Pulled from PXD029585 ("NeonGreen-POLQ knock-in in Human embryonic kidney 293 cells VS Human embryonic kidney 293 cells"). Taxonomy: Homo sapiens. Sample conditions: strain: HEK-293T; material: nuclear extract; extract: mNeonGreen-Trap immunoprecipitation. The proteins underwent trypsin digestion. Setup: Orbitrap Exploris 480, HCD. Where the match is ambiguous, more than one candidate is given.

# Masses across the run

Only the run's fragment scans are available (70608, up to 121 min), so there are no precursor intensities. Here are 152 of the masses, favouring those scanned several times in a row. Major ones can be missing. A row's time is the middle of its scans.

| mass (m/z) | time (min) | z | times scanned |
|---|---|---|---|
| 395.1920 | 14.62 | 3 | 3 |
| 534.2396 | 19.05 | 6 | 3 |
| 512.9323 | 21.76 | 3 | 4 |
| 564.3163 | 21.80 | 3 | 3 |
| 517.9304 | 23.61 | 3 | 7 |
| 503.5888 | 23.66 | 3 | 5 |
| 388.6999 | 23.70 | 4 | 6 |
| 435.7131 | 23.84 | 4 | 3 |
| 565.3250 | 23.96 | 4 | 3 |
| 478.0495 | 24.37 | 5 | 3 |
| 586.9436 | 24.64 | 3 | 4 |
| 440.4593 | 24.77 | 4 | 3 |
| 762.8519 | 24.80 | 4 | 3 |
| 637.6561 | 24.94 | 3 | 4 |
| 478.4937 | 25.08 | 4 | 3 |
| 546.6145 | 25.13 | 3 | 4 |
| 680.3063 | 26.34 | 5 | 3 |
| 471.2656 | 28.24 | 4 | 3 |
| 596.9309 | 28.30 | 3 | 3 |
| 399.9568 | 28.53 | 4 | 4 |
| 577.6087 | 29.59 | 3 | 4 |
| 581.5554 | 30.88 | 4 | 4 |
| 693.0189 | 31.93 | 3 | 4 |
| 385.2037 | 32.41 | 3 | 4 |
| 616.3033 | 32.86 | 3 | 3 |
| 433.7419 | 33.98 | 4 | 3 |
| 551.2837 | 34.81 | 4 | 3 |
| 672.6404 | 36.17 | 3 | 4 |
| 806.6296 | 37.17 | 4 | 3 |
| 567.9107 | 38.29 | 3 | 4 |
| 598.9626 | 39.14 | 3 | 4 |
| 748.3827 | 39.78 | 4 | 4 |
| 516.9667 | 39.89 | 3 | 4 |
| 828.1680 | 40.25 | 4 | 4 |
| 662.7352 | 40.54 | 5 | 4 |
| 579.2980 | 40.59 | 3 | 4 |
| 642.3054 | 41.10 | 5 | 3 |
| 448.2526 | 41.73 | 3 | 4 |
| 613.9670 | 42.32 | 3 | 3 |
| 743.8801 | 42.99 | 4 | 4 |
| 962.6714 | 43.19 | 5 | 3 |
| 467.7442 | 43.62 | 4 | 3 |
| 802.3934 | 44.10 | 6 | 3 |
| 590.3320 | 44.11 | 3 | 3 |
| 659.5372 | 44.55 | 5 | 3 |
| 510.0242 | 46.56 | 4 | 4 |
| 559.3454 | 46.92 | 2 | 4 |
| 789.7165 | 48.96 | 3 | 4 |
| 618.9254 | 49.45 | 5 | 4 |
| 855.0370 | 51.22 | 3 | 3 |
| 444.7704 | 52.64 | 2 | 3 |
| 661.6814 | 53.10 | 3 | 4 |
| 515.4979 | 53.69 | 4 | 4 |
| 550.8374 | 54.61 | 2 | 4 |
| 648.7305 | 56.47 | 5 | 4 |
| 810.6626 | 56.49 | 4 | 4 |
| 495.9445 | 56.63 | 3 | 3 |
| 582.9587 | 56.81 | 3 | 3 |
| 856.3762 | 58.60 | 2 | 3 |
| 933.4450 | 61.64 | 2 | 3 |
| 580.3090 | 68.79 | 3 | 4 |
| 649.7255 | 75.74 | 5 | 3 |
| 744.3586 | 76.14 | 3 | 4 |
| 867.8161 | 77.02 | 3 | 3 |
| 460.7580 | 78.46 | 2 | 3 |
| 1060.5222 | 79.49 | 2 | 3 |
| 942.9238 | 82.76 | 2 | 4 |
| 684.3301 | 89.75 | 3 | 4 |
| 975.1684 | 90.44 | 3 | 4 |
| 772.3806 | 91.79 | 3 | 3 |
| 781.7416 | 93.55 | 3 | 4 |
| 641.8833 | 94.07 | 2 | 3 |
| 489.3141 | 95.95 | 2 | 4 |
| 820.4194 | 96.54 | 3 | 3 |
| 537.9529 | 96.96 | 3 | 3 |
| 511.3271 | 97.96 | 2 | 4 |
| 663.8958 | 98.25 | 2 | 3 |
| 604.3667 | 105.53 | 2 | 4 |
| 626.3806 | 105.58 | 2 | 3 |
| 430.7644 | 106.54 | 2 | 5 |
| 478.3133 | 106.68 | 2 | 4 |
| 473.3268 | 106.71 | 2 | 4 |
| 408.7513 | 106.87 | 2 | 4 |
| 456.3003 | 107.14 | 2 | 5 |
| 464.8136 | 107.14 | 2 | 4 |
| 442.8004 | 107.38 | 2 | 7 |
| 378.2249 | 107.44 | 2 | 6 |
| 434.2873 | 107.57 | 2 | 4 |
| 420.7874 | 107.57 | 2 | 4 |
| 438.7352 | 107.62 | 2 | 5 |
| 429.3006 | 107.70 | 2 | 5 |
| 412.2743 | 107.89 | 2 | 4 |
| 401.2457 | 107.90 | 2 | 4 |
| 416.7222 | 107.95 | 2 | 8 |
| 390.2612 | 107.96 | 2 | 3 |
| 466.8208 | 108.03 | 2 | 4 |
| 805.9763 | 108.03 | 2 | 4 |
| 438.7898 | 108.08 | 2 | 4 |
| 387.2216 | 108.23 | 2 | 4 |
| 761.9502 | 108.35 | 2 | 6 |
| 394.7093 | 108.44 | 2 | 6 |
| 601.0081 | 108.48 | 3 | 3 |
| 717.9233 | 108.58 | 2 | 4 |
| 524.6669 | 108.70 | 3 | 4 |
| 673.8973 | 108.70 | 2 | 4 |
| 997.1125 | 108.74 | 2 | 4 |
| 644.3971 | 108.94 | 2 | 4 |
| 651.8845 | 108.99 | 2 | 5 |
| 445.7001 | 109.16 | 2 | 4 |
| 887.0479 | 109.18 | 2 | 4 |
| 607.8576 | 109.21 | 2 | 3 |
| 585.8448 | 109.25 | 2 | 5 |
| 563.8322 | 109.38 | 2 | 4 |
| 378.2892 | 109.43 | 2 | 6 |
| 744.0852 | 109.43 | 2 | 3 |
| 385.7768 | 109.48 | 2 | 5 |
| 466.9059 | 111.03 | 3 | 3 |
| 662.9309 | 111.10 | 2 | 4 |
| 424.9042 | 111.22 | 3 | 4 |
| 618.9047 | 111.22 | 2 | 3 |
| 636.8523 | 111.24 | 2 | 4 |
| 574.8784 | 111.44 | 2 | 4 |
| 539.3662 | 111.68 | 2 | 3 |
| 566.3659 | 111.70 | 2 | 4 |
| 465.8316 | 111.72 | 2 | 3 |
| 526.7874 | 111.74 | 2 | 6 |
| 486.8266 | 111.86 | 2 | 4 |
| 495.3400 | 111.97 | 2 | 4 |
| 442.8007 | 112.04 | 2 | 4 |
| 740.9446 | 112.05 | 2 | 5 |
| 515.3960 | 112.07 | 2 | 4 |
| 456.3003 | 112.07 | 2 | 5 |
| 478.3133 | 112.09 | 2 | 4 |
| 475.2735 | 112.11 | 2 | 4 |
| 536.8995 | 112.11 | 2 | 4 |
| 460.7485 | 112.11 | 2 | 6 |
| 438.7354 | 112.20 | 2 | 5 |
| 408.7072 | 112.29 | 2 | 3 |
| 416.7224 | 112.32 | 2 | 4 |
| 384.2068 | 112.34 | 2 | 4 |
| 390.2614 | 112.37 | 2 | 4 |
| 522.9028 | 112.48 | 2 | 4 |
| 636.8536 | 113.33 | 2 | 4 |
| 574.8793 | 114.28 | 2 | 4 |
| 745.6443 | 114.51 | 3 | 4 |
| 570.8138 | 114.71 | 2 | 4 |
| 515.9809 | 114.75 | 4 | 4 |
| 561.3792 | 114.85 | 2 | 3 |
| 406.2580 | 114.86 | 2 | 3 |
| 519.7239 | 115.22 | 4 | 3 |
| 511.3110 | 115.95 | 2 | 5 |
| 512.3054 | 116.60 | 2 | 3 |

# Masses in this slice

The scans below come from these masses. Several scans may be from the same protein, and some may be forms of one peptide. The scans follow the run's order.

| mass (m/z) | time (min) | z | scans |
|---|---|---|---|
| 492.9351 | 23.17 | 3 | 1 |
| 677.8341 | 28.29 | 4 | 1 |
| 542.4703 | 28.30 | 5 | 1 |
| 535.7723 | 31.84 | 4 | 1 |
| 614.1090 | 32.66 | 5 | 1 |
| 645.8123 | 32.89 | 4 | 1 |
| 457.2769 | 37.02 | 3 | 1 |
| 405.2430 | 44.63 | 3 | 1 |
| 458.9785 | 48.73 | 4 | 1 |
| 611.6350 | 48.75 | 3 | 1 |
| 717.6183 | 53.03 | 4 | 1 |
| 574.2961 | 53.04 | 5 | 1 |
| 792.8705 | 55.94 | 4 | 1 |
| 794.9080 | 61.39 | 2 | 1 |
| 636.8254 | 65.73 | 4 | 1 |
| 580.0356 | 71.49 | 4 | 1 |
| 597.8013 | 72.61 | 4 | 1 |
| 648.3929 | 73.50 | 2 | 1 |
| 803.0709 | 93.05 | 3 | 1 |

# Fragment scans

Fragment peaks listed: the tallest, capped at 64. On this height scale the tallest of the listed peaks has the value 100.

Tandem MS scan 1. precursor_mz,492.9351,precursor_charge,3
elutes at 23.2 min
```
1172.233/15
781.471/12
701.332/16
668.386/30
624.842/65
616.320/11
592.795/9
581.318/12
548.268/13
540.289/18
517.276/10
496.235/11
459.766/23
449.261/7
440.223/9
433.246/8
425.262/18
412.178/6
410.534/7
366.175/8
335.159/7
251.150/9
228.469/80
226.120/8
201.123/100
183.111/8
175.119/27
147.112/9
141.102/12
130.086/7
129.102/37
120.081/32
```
Rank 1: DISKDHLKDIHR (confidence 99%)
From: Transmembrane and coiled-coil domain protein 3 (TMCC3, Q9ULS5)
Peaks accounted for:
175.119: y1
201.123: a2
251.150: HL internal
366.175: DHL internal
425.262: y3
459.766: y7^2+
517.276: y8^2+
540.289: y4
581.318: y9^2+
624.842: y10^2+
668.386: y5
781.471: y6

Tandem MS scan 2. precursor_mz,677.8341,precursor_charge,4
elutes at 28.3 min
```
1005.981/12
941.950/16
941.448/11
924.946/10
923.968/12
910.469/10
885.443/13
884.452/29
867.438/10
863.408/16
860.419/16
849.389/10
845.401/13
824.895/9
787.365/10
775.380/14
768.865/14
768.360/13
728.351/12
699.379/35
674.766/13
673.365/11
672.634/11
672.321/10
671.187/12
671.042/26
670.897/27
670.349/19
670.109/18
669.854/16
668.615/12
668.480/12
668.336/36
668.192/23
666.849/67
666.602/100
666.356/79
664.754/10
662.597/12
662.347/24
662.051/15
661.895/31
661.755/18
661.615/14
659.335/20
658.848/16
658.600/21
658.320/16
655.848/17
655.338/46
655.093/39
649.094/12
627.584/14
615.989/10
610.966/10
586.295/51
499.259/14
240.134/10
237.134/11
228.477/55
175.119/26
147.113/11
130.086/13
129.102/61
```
Rank 1: KQEDNQTEEHKAVSTVGQISSQHK (confidence 90%)
From: Zinc finger protein 518B (ZNF518B, Q9C0D4)
Peaks accounted for:
129.102: y1-18
130.086: y1-17
147.113: y1
240.134: b2-17
499.259: y4
586.295: y5
662.347: y13-18^2+
699.379: y6
863.408: b15^2+
867.438: y8-17
884.452: y8
923.968: y17-18^2+
941.448: b17^2+
941.950: b17^2+ isotope

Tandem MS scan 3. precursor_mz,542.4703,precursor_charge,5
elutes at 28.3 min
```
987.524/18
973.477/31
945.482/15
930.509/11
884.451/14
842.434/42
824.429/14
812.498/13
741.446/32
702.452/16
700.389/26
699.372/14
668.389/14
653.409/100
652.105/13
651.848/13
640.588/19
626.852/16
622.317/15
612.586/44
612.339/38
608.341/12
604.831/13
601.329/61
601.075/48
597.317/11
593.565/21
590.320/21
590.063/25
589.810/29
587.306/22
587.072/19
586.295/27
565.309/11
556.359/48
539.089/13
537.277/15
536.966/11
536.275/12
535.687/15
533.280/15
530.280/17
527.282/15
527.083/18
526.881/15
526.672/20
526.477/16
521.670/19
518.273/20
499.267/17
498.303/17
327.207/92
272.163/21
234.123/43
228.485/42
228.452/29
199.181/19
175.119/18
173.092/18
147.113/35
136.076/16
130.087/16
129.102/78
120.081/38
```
Same neutral mass as scan 2, in a different charge state and at about the same time. The peaks in common include scan 2's y1, y4, y5, y6 and y8.
Rank 1: KQEDNQTEEHKAVSTVGQISSQHK (confidence 90%)
From: Zinc finger protein 518B (ZNF518B, Q9C0D4)
Peaks accounted for:
120.081: b2-18^2+
129.102: y1-18
130.087: y1-17
147.113: y1
499.267: y4
586.295: y5
622.317: y17^3+
699.372: y6
884.451: y8
Likely interfering peptide: RIVEQDTMPPKGVR (3+, m/z 542.63): y1 175.119, b4 498.303, y5 556.359, y6 653.409, b7 842.434, b8 973.477

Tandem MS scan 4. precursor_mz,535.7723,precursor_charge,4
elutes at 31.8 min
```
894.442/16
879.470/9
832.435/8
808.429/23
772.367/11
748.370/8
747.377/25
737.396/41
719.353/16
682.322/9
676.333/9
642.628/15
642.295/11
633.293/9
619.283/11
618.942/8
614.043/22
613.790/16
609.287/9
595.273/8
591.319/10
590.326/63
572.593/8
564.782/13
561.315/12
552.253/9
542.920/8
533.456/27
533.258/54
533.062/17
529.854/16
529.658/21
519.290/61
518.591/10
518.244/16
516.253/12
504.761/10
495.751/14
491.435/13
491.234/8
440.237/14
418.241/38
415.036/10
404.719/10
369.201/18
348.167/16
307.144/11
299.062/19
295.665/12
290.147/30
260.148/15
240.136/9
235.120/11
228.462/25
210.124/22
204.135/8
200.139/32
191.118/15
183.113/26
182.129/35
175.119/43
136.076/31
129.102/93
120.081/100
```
Rank 1: QLTHQQIYPHFADGSNRK (confidence 90%)
From: Zinc finger protein 518B (ZNF518B, Q9C0D4)
Peaks accounted for:
120.081: imm F
129.102: y1-18
136.076: imm Y
516.253: y9^2+
561.315: y5
564.782: y10^2+
676.333: y6
719.353: b6-17
747.377: y7
832.435: b7-17
894.442: y8

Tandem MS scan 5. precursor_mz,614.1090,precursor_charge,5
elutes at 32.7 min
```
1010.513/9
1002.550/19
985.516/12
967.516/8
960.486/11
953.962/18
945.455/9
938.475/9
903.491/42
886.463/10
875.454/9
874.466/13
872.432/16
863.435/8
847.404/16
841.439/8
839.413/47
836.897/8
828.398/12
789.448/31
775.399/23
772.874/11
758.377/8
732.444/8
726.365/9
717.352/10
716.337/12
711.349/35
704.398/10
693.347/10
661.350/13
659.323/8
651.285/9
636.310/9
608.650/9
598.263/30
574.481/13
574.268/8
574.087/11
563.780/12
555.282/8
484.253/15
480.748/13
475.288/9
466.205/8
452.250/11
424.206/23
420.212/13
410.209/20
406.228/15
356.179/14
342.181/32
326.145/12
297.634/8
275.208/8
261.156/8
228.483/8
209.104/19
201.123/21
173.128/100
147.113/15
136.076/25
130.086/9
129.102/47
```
Rank 1: SLPSGSHQGPVIYAQLDHSGGHHSDKINK (confidence 90%)
From: Myelin protein zero-like protein 1 (MPZL1, O95297)
Peaks accounted for:
129.102: y1-18
130.086: y1-17
136.076: imm Y
147.113: y1
173.128: a2
201.123: b2
261.156: y2
466.205: PSGSH internal
480.748: y8-18^2+
574.087: y27^5+
636.310: y17^3+
704.398: y6
716.337: y13^2+
758.377: y21^3+
772.874: y14^2+
828.398: y15-17^2+
836.897: y15^2+
841.439: y7
863.435: y16-18^2+
872.432: y16^2+
945.455: y17-17^2+
953.962: y17^2+
960.486: y8-18
1010.513: y18^2+
Likely interfering peptide: KAHLM[Oxidation]EIQVNGGTVAEK (3+, m/z 614.32): y7 661.350, b6 726.365, y8 775.399, y9 874.466

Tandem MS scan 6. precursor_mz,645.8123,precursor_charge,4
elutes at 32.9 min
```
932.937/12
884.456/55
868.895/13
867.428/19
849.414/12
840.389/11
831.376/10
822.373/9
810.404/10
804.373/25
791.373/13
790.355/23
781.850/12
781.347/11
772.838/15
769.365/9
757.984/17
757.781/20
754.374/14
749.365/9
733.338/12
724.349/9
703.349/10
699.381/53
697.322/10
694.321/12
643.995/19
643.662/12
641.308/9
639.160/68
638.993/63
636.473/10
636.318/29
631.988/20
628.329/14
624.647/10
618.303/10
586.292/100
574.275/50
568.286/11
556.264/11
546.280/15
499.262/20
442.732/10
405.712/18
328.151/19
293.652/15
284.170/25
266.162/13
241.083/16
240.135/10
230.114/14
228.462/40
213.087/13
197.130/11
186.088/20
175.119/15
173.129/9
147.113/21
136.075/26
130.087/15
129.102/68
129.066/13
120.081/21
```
Compared with scan 2, the neutral mass is about 128.09 Da lighter. The peaks in common include scan 2's y1, y4, y5, y6 and y8.
Rank 1: QEDNQTEEHKAVSTVGQISSQHK (confidence 90%)
From: Zinc finger protein 518B (ZNF518B, Q9C0D4)
Peaks accounted for:
129.102: y1-18
130.087: y1-17
147.113: y1
230.114: a2
241.083: b2-17
266.162: y2-18
284.170: y2
293.652: y5^2+
405.712: y7-17^2+
442.732: y8^2+
499.262: y4
568.286: y5-18
586.292: y5
641.308: precursor-18^4+
699.381: y6
790.355: b14-18^2+
810.404: y7-17
867.428: y8-17
868.895: b16-17^2+
884.456: y8

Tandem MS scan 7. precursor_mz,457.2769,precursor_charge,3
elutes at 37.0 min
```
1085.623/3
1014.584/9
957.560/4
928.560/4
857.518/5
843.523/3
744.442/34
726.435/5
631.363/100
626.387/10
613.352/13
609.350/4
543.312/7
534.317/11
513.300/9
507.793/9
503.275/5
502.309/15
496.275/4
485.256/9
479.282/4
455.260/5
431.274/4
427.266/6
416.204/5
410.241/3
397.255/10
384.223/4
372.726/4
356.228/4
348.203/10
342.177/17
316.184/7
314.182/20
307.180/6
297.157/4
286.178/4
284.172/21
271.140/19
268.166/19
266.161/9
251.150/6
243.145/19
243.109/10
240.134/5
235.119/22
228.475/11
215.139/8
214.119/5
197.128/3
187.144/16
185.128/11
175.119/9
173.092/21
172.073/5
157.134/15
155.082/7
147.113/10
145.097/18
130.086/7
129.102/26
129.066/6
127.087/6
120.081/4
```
Rank 1: KELAALLEAQKR (confidence 99%)
From: Serine/threonine-protein kinase TAO2 (TAOK2, Q9UL54)
Peaks accounted for:
175.119: y1
240.134: b2-18
243.145: y4-17^2+
307.180: y5-18^2+
316.184: y5^2+
372.726: y6^2+
431.274: y3
496.275: b5-17
502.309: y4
513.300: b5
534.317: b10^2+
609.350: b6-17
613.352: y5-18
626.387: b6
631.363: y5
726.435: y6-18
744.442: y6
857.518: y7
928.560: y8

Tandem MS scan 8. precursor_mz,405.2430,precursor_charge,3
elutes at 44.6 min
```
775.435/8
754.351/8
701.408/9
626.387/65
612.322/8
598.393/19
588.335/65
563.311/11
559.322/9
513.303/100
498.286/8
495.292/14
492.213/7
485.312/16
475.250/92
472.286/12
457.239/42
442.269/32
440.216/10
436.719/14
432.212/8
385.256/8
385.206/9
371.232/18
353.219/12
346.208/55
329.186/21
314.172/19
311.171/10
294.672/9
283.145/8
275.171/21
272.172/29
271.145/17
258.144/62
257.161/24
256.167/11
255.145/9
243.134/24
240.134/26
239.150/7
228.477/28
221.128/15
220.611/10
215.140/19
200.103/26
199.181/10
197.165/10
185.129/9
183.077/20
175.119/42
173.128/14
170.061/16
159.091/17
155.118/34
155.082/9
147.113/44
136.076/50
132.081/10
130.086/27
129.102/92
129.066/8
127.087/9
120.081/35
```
Against scan 7, this peptide measures about 156.10 Da lighter. Shared peaks include scan 7's b5 and b6. Moved by the same mass, divided by the ion's charge: that scan's y3 to 275.171 (y2 here), y4 to 346.208 (y3 here), y5 to 475.250 (y4 here), y6 to 588.335 (y5 here), y6^2+ to 294.672 (y5^2+ here).
Rank 1: KELAALLEAQK (confidence 99%)
From: Serine/threonine-protein kinase TAO2 (TAOK2, Q9UL54)
Peaks accounted for:
129.102: y1-18
130.086: y1-17
147.113: y1
185.129: LA internal
200.103: AQ internal
215.140: EL-28 internal
240.134: b2-18
243.134: EL internal
256.167: LAA internal
257.161: y2-18
258.144: b2
275.171: y2
294.672: y5^2+
314.172: ELA internal
329.186: y3-17
346.208: y3
353.219: b3-18
371.232: b3
385.206: ELAA internal
442.269: b4
457.239: y4-18
475.250: y4
495.292: b5-18
513.303: b5
588.335: y5
598.393: a6
626.387: b6

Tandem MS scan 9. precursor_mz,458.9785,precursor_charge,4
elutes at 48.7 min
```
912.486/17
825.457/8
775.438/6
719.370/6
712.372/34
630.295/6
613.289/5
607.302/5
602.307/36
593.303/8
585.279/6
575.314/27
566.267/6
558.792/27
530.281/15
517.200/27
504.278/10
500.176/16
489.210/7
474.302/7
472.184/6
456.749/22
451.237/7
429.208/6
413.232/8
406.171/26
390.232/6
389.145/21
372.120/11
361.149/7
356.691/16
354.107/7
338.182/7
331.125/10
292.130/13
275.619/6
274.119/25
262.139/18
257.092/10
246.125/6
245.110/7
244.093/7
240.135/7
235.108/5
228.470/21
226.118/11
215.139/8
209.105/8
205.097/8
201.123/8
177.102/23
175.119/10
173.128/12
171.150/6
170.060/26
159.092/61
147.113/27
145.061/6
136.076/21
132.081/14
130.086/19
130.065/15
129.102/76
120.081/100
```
Rank 1: WSDQLSGFSLHANKDK (confidence 99%)
From: Zinc finger protein 518B (ZNF518B, Q9C0D4)
Peaks accounted for:
120.081: imm F
129.102: y1-18
130.086: y1-17
145.061: SG internal
147.113: y1
159.092: imm W
173.128: LS-28 internal
177.102: GF-28 internal
201.123: LS internal
205.097: GF internal
209.105: HA internal
235.108: FS internal
244.093: DQ internal
245.110: y2-17
246.125: a2
262.139: y2
274.119: b2
292.130: SGF internal
331.125: SDQ internal
338.182: SLH internal
356.691: y6^2+
361.149: a3
389.145: b3
390.232: y3
413.232: y7^2+
429.208: ANKD internal
451.237: HANK internal
456.749: y8^2+
489.210: a4
500.176: b4-17
504.278: y4
517.200: b4
530.281: y9^2+
558.792: y10^2+
575.314: y5
593.303: y11-18^2+
602.307: y11^2+
630.295: b5
712.372: y6
825.457: y7
912.486: y8

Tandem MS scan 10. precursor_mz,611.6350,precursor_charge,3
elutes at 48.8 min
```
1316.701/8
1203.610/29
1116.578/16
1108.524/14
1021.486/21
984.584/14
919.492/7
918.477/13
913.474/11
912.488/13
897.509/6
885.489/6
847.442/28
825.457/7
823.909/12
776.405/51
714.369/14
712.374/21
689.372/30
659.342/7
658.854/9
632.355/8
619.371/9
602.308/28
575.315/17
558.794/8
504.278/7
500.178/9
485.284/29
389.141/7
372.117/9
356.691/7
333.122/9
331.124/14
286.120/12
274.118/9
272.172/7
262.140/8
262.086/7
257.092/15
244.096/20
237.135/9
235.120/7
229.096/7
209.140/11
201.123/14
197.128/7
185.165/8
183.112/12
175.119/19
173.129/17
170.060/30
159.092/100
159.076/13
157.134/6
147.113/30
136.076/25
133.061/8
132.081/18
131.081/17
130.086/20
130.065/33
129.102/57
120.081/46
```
The same neutral mass as scan 9, at another charge and at about the same time. Recurring here: that scan's y4, y5, y6, y6^2+, y7, y8, y10^2+ and y11^2+.
Rank 1: WSDQLSGFSLHANKDK (confidence 99%)
From: Zinc finger protein 518B (ZNF518B, Q9C0D4)
Peaks accounted for:
120.081: imm F
129.102: y1-18
130.086: y1-17
147.113: y1
159.092: imm W
262.140: y2
274.118: b2
331.124: SDQ internal
356.691: y6^2+
389.141: b3
500.178: b4-17
504.278: y4
558.794: y10^2+
575.315: y5
602.308: y11^2+
658.854: y12^2+
712.374: y6
714.369: y13-17^2+
823.909: y15^2+
825.457: y7
912.488: y8
1116.578: y10
1203.610: y11
1316.701: y12

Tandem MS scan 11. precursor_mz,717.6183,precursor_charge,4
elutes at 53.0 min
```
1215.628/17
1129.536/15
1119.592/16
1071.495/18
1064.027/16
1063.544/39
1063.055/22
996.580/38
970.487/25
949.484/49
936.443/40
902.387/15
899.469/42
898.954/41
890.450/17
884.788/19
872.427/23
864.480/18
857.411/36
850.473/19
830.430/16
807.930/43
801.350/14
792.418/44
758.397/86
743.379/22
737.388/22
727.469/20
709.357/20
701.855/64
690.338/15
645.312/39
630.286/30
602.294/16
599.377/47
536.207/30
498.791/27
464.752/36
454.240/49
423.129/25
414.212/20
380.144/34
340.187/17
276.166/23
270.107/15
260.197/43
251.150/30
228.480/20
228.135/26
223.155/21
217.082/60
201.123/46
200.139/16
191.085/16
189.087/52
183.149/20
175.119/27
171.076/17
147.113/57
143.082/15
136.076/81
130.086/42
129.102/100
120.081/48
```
Rank 1: SEYLHINITGEDRSQQPGDKPLELK (confidence 99%)
From: Zinc finger protein 518B (ZNF518B, Q9C0D4)
Peaks accounted for:
129.102: y1-18
130.086: y1-17
136.076: imm Y
147.113: y1
189.087: a2
200.139: IN-28 internal
217.082: b2
223.155: LH-28 internal
228.135: IN internal
251.150: LH internal
260.197: y2
270.107: PGD internal
340.187: PLE internal
380.144: b3
414.212: YLH internal
498.791: y9^2+
599.377: y5
602.294: a5
630.286: b5
727.469: y6
743.379: b6
792.418: y21^3+
857.411: b7
872.427: b15^2+
890.450: y16-17^2+
898.954: y16^2+
936.443: b16^2+
949.484: y17^2+
970.487: b8
996.580: y9
1063.055: y19^2+
1119.592: y20^2+

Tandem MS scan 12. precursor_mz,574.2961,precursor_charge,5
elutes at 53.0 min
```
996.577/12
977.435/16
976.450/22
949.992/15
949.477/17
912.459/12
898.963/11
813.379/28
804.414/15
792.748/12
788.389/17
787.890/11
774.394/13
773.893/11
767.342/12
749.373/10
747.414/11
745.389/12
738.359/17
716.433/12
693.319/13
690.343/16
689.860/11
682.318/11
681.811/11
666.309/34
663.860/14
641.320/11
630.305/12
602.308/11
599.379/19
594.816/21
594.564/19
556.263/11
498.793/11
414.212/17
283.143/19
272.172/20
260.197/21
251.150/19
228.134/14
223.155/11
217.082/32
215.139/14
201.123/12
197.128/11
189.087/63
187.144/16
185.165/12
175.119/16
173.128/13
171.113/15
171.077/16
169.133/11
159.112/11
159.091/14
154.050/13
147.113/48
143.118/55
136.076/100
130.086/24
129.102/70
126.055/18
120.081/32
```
Same neutral mass as scan 11, in a different charge state and at about the same time. Recurring here: scan 11's b2, y1, y2, y5, y9, y9^2+, y16^2+ and y17^2+.
Rank 1: SEYLHINITGEDRSQQPGDKPLELK (confidence 90%)
From: Zinc finger protein 518B (ZNF518B, Q9C0D4)
Peaks accounted for:
129.102: y1-18
130.086: y1-17
136.076: imm Y
147.113: y1
189.087: a2
217.082: b2
260.197: y2
283.143: QPG internal
414.212: YLH internal
498.793: y9^2+
599.379: y5
898.963: y16^2+
949.477: y17^2+
976.450: b17-17^2+
996.577: y9

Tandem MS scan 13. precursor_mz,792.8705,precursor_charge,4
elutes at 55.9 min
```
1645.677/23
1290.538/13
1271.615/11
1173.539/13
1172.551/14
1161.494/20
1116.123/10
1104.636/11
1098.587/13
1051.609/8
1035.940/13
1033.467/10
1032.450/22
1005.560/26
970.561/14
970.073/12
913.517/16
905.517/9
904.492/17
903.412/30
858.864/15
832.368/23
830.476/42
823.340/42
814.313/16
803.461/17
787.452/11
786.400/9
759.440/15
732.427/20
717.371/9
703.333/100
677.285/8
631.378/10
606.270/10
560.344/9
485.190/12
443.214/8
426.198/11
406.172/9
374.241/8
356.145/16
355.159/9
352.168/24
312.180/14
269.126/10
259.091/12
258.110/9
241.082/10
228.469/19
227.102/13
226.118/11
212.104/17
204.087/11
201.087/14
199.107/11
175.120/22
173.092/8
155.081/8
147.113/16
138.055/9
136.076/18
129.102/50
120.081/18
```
Rank 1: KILFQEAPNGPGAEAPEEEEEAEPYMHR (confidence 99%)
From: Serine/threonine-protein kinase TAO2 (TAOK2, Q9UL54)
Peaks accounted for:
120.081: imm F
136.076: imm Y
155.081: GP internal
173.092: EA-28 internal
175.120: y1
199.107: PE-28 internal
201.087: EA internal
212.104: PN internal
226.118: PGA internal
227.102: PE internal
241.082: EE-18 internal
258.110: QE internal
259.091: EE internal
269.126: PNG internal
312.180: y2
352.168: y5^2+
355.159: PGAE internal
356.145: PEE internal
374.241: ILF internal
426.198: y3-17
443.214: y3
485.190: PEEE internal
606.270: y4
703.333: y5
759.440: b6
823.340: y13^2+
830.476: b7
832.368: y6
858.864: y14^2+
903.412: y7
1032.450: y8
1035.940: y18^2+
1098.587: b10
1161.494: y9
1290.538: y10
1645.677: y13

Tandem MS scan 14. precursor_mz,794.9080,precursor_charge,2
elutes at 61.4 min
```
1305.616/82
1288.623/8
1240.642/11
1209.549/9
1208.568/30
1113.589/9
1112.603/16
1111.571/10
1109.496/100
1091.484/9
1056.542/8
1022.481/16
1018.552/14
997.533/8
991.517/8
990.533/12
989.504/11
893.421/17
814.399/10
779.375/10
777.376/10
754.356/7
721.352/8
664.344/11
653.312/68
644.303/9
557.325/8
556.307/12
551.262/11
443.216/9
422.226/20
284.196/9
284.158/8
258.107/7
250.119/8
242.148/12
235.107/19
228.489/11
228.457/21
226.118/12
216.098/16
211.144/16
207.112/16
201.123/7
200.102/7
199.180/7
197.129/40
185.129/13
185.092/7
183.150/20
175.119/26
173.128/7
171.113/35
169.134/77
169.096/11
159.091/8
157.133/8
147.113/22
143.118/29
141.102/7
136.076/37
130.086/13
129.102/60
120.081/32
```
Rank 1: GLLPVSENDLESTSK (confidence 99%)
From: Zinc finger protein 518B (ZNF518B, Q9C0D4)
Peaks accounted for:
129.102: y1-18
130.086: y1-17
143.118: a2
147.113: y1
169.134: PV-28 internal
171.113: b2
183.150: LP-28 internal
197.129: PV internal
211.144: LP internal
284.158: PVS internal
284.196: b3
422.226: y4
551.262: y5
644.303: y12-18^2+
653.312: y12^2+
664.344: y6
779.375: y7
893.421: y8
1022.481: y9
1091.484: y10-18
1109.496: y10
1208.568: y11
1305.616: y12

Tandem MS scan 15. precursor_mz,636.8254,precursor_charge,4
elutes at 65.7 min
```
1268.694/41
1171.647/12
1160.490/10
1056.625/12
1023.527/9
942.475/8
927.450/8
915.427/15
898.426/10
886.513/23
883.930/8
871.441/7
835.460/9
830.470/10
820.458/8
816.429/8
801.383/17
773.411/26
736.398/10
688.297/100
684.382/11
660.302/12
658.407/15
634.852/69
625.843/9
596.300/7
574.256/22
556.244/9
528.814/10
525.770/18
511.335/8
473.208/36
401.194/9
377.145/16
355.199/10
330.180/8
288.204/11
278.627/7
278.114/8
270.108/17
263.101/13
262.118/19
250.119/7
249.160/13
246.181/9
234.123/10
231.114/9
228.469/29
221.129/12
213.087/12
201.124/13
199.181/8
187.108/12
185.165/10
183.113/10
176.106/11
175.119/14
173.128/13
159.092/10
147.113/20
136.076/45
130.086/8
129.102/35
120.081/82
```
Rank 1: RGGSDTNLNFDVPDGILDFHKVK (confidence 99%)
From: Transmembrane and coiled-coil domain protein 3 (TMCC3, Q9ULS5)
Peaks accounted for:
120.081: imm F
129.102: y1-18
130.086: y1-17
147.113: y1
213.087: PD internal
234.123: NF-28 internal
246.181: y2
262.118: NF internal
263.101: FD internal
270.108: PDG internal
278.627: b6-18^2+
377.145: NFD internal
401.194: b8^2+
473.208: b5
511.335: y4
528.814: y9^2+
556.244: b6-18
574.256: b6
625.843: y11-18^2+
634.852: y11^2+
658.407: y5
660.302: a7
684.382: y12^2+
688.297: b7
801.383: b8
886.513: y7
915.427: b9
1056.625: y9
1160.490: b11-17
1171.647: y10
1268.694: y11

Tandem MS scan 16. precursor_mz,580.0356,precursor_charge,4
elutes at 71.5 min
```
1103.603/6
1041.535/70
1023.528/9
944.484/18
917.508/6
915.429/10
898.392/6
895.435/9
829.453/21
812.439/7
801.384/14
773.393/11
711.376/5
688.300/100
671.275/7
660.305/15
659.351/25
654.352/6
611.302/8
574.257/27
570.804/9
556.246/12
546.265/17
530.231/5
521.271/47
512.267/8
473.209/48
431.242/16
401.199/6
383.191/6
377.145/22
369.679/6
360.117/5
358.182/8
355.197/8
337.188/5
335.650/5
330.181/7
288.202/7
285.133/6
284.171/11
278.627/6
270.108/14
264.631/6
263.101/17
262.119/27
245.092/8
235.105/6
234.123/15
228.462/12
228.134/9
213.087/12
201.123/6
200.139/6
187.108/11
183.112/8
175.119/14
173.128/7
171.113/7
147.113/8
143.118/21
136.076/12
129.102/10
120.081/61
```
Compared with scan 15, the neutral mass is about 227.16 Da lighter. Recurring here: scan 15's b5, b6, b7, b8, b8^2+, b9 and y1. Shifted by that mass: scan 15's y4 to 284.171 (y2 here), y5 to 431.242 (y3 here), y7 to 659.351 (y5 here), y9 to 829.453 (y7 here), y10 to 944.484 (y8 here).
Rank 1: RGGSDTNLNFDVPDGILDFHK (confidence 99%)
From: Transmembrane and coiled-coil domain protein 3 (TMCC3, Q9ULS5)
Peaks accounted for:
120.081: imm F
129.102: y1-18
143.118: GI-28 internal
147.113: y1
171.113: GI internal
200.139: NL-28 internal
213.087: PD internal
228.134: NL internal
234.123: NF-28 internal
235.105: FD-28 internal
262.119: NF internal
263.101: FD internal
264.631: y4-18^2+
270.108: PDG internal
278.627: b6-18^2+
284.171: y2
285.133: FH internal
330.181: y5^2+
335.650: b7-18^2+
358.182: b4
377.145: NFD internal
383.191: PDGI internal
401.199: b8^2+
431.242: y3
473.209: b5
512.267: y9-18^2+
521.271: y9^2+
546.265: y4
556.246: b6-18
570.804: y10^2+
574.257: b6
611.302: PDGILD internal
659.351: y5
660.305: a7
671.275: b7-17
688.300: b7
773.393: a8
801.384: b8
812.439: y7-17
829.453: y7
898.392: b9-17
915.429: b9
944.484: y8
1023.528: y9-18
1041.535: y9

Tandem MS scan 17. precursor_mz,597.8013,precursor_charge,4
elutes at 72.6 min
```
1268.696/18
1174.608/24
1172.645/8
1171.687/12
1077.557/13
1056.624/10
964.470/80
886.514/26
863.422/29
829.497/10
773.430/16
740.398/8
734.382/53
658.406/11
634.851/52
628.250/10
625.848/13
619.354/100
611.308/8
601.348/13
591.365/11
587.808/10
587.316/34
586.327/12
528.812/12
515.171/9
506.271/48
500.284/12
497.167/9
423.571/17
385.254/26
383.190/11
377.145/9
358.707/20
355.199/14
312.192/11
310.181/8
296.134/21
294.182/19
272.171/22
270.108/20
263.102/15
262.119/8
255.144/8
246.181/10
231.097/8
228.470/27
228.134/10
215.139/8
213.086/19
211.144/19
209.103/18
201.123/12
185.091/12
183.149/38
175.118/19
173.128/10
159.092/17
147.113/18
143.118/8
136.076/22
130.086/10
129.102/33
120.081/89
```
Against scan 15, this peptide measures about 156.10 Da lighter. Recurring here: that scan's y1, y2, y5, y7, y9, y9^2+, y11 and y11^2+.
Rank 1: GGSDTNLNFDVPDGILDFHKVK (confidence 90%)
From: Transmembrane and coiled-coil domain protein 3 (TMCC3, Q9ULS5)
Peaks accounted for:
120.081: imm F
129.102: y1-18
130.086: y1-17
147.113: y1
246.181: y2
270.108: PDG internal
377.145: NFD internal
383.190: PDGI internal
423.571: y11^3+
515.171: b6-17
528.812: y9^2+
586.327: y10^2+
625.848: y11-18^2+
628.250: b7-17
634.851: y11^2+
658.406: y5
773.430: y6
886.514: y7
1056.624: y9
1268.696: y11

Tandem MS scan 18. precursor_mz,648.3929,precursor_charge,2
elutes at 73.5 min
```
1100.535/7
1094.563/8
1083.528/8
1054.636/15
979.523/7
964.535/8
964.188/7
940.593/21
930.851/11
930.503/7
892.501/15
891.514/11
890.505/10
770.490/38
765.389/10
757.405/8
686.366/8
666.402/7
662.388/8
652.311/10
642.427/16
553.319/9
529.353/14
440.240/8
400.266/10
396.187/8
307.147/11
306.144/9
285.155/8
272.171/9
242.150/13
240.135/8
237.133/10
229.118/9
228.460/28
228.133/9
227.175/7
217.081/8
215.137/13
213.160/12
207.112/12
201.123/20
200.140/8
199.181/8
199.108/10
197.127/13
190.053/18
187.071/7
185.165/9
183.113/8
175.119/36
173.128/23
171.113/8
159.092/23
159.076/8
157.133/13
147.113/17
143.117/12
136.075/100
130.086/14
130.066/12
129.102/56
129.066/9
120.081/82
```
Rank 1: AGLNGLQLAVLAR (confidence 99%)
From: ATPase WRNIP1 (WRNIP1, Q96S55)
Peaks accounted for:
129.066: b2
175.119: y1
242.150: b3
396.187: b5-17
642.427: y6
770.490: y7
940.593: y9
1054.636: y10

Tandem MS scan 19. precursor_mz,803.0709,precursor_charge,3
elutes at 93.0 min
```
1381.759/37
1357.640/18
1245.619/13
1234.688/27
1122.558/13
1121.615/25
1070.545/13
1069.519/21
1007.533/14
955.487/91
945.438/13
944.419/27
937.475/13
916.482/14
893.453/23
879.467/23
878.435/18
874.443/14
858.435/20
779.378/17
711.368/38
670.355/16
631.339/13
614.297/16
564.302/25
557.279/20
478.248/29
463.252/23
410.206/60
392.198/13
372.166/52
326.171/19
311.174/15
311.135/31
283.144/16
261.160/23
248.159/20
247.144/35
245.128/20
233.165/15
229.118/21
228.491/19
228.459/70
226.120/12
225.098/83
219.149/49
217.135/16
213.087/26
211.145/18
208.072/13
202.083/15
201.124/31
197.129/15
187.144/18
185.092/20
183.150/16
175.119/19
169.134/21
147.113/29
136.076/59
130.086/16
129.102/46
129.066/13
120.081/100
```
Rank 1: FVYFLPSPVNSSNPFFTSQTK (confidence 99%)
From: Zinc finger protein 292 (ZNF292, O60281)
Peaks accounted for:
120.081: imm F
129.102: y1-18
130.086: y1-17
136.076: imm Y
147.113: y1
169.134: PV-28 internal
183.150: LP-28 internal
185.092: PS internal
197.129: PV internal
202.083: NS internal
211.145: LP internal
217.135: PF-28 internal
219.149: a2
233.165: FL-28 internal
245.128: PF internal
247.144: b2
248.159: y2
261.160: FL internal
392.198: b3-18
410.206: b3
463.252: y4
478.248: y8^2+
557.279: b4
564.302: y5
670.355: b5
711.368: y6
858.435: y7
937.475: y8-18
955.487: y8
1069.519: y9
1357.640: y12
Likely interfering peptide: SHFIEIFLEELTK (2+, m/z 803.43): b2 225.098, b3 372.166, b5 614.297, b7 874.443, y9 1121.615, y10 1234.688, b10 1245.619, y11 1381.759

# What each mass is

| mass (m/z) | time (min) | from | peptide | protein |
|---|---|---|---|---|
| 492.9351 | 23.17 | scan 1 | DISKDHLKDIHR | TMCC3 |
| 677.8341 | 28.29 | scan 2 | KQEDNQTEEHKAVSTVGQISSQHK | ZNF518B |
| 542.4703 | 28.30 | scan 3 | KQEDNQTEEHKAVSTVGQISSQHK | ZNF518B |
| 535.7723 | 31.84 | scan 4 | QLTHQQIYPHFADGSNRK | ZNF518B |
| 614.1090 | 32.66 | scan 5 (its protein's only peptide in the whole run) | SLPSGSHQGPVIYAQLDHSGGHHSDKINK | MPZL1 (rests on one peptide) |
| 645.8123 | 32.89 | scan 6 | QEDNQTEEHKAVSTVGQISSQHK | ZNF518B |
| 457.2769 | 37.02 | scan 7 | KELAALLEAQKR | TAOK2 |
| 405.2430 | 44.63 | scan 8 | KELAALLEAQK | TAOK2 |
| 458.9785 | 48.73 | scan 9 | WSDQLSGFSLHANKDK | ZNF518B |
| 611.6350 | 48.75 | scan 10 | WSDQLSGFSLHANKDK | ZNF518B |
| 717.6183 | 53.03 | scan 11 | SEYLHINITGEDRSQQPGDKPLELK | ZNF518B |
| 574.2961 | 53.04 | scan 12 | SEYLHINITGEDRSQQPGDKPLELK | ZNF518B |
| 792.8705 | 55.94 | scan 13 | KILFQEAPNGPGAEAPEEEEEAEPYMHR | TAOK2 |
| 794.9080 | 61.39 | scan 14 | GLLPVSENDLESTSK | ZNF518B |
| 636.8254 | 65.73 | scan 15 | RGGSDTNLNFDVPDGILDFHKVK | TMCC3 |
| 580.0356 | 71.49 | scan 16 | RGGSDTNLNFDVPDGILDFHK | TMCC3 |
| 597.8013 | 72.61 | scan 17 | GGSDTNLNFDVPDGILDFHKVK | TMCC3 |
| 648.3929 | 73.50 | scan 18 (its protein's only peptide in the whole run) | AGLNGLQLAVLAR | WRNIP1 (rests on one peptide) |
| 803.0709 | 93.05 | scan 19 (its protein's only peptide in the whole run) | FVYFLPSPVNSSNPFFTSQTK | ZNF292 (rests on one peptide) |

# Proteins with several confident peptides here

- Scans 1, 15, 16 and 17: 4 peptides of Transmembrane and coiled-coil domain protein 3 (TMCC3, Q9ULS5). These scans cover residues 43-65 and 154-165 of its 477 residues.
- Scans 2, 3, 4, 6, 9, 10, 11, 12 and 14: 6 peptides of Zinc finger protein 518B (ZNF518B, Q9C0D4). These scans cover residues 256-271, 544-558, 571-619 and 738-755 of its 1074 residues.
- Scans 7, 8 and 13: 3 peptides of Serine/threonine-protein kinase TAO2 (TAOK2, Q9UL54). These scans cover residues 314-341 and 574-585 of its 1235 residues.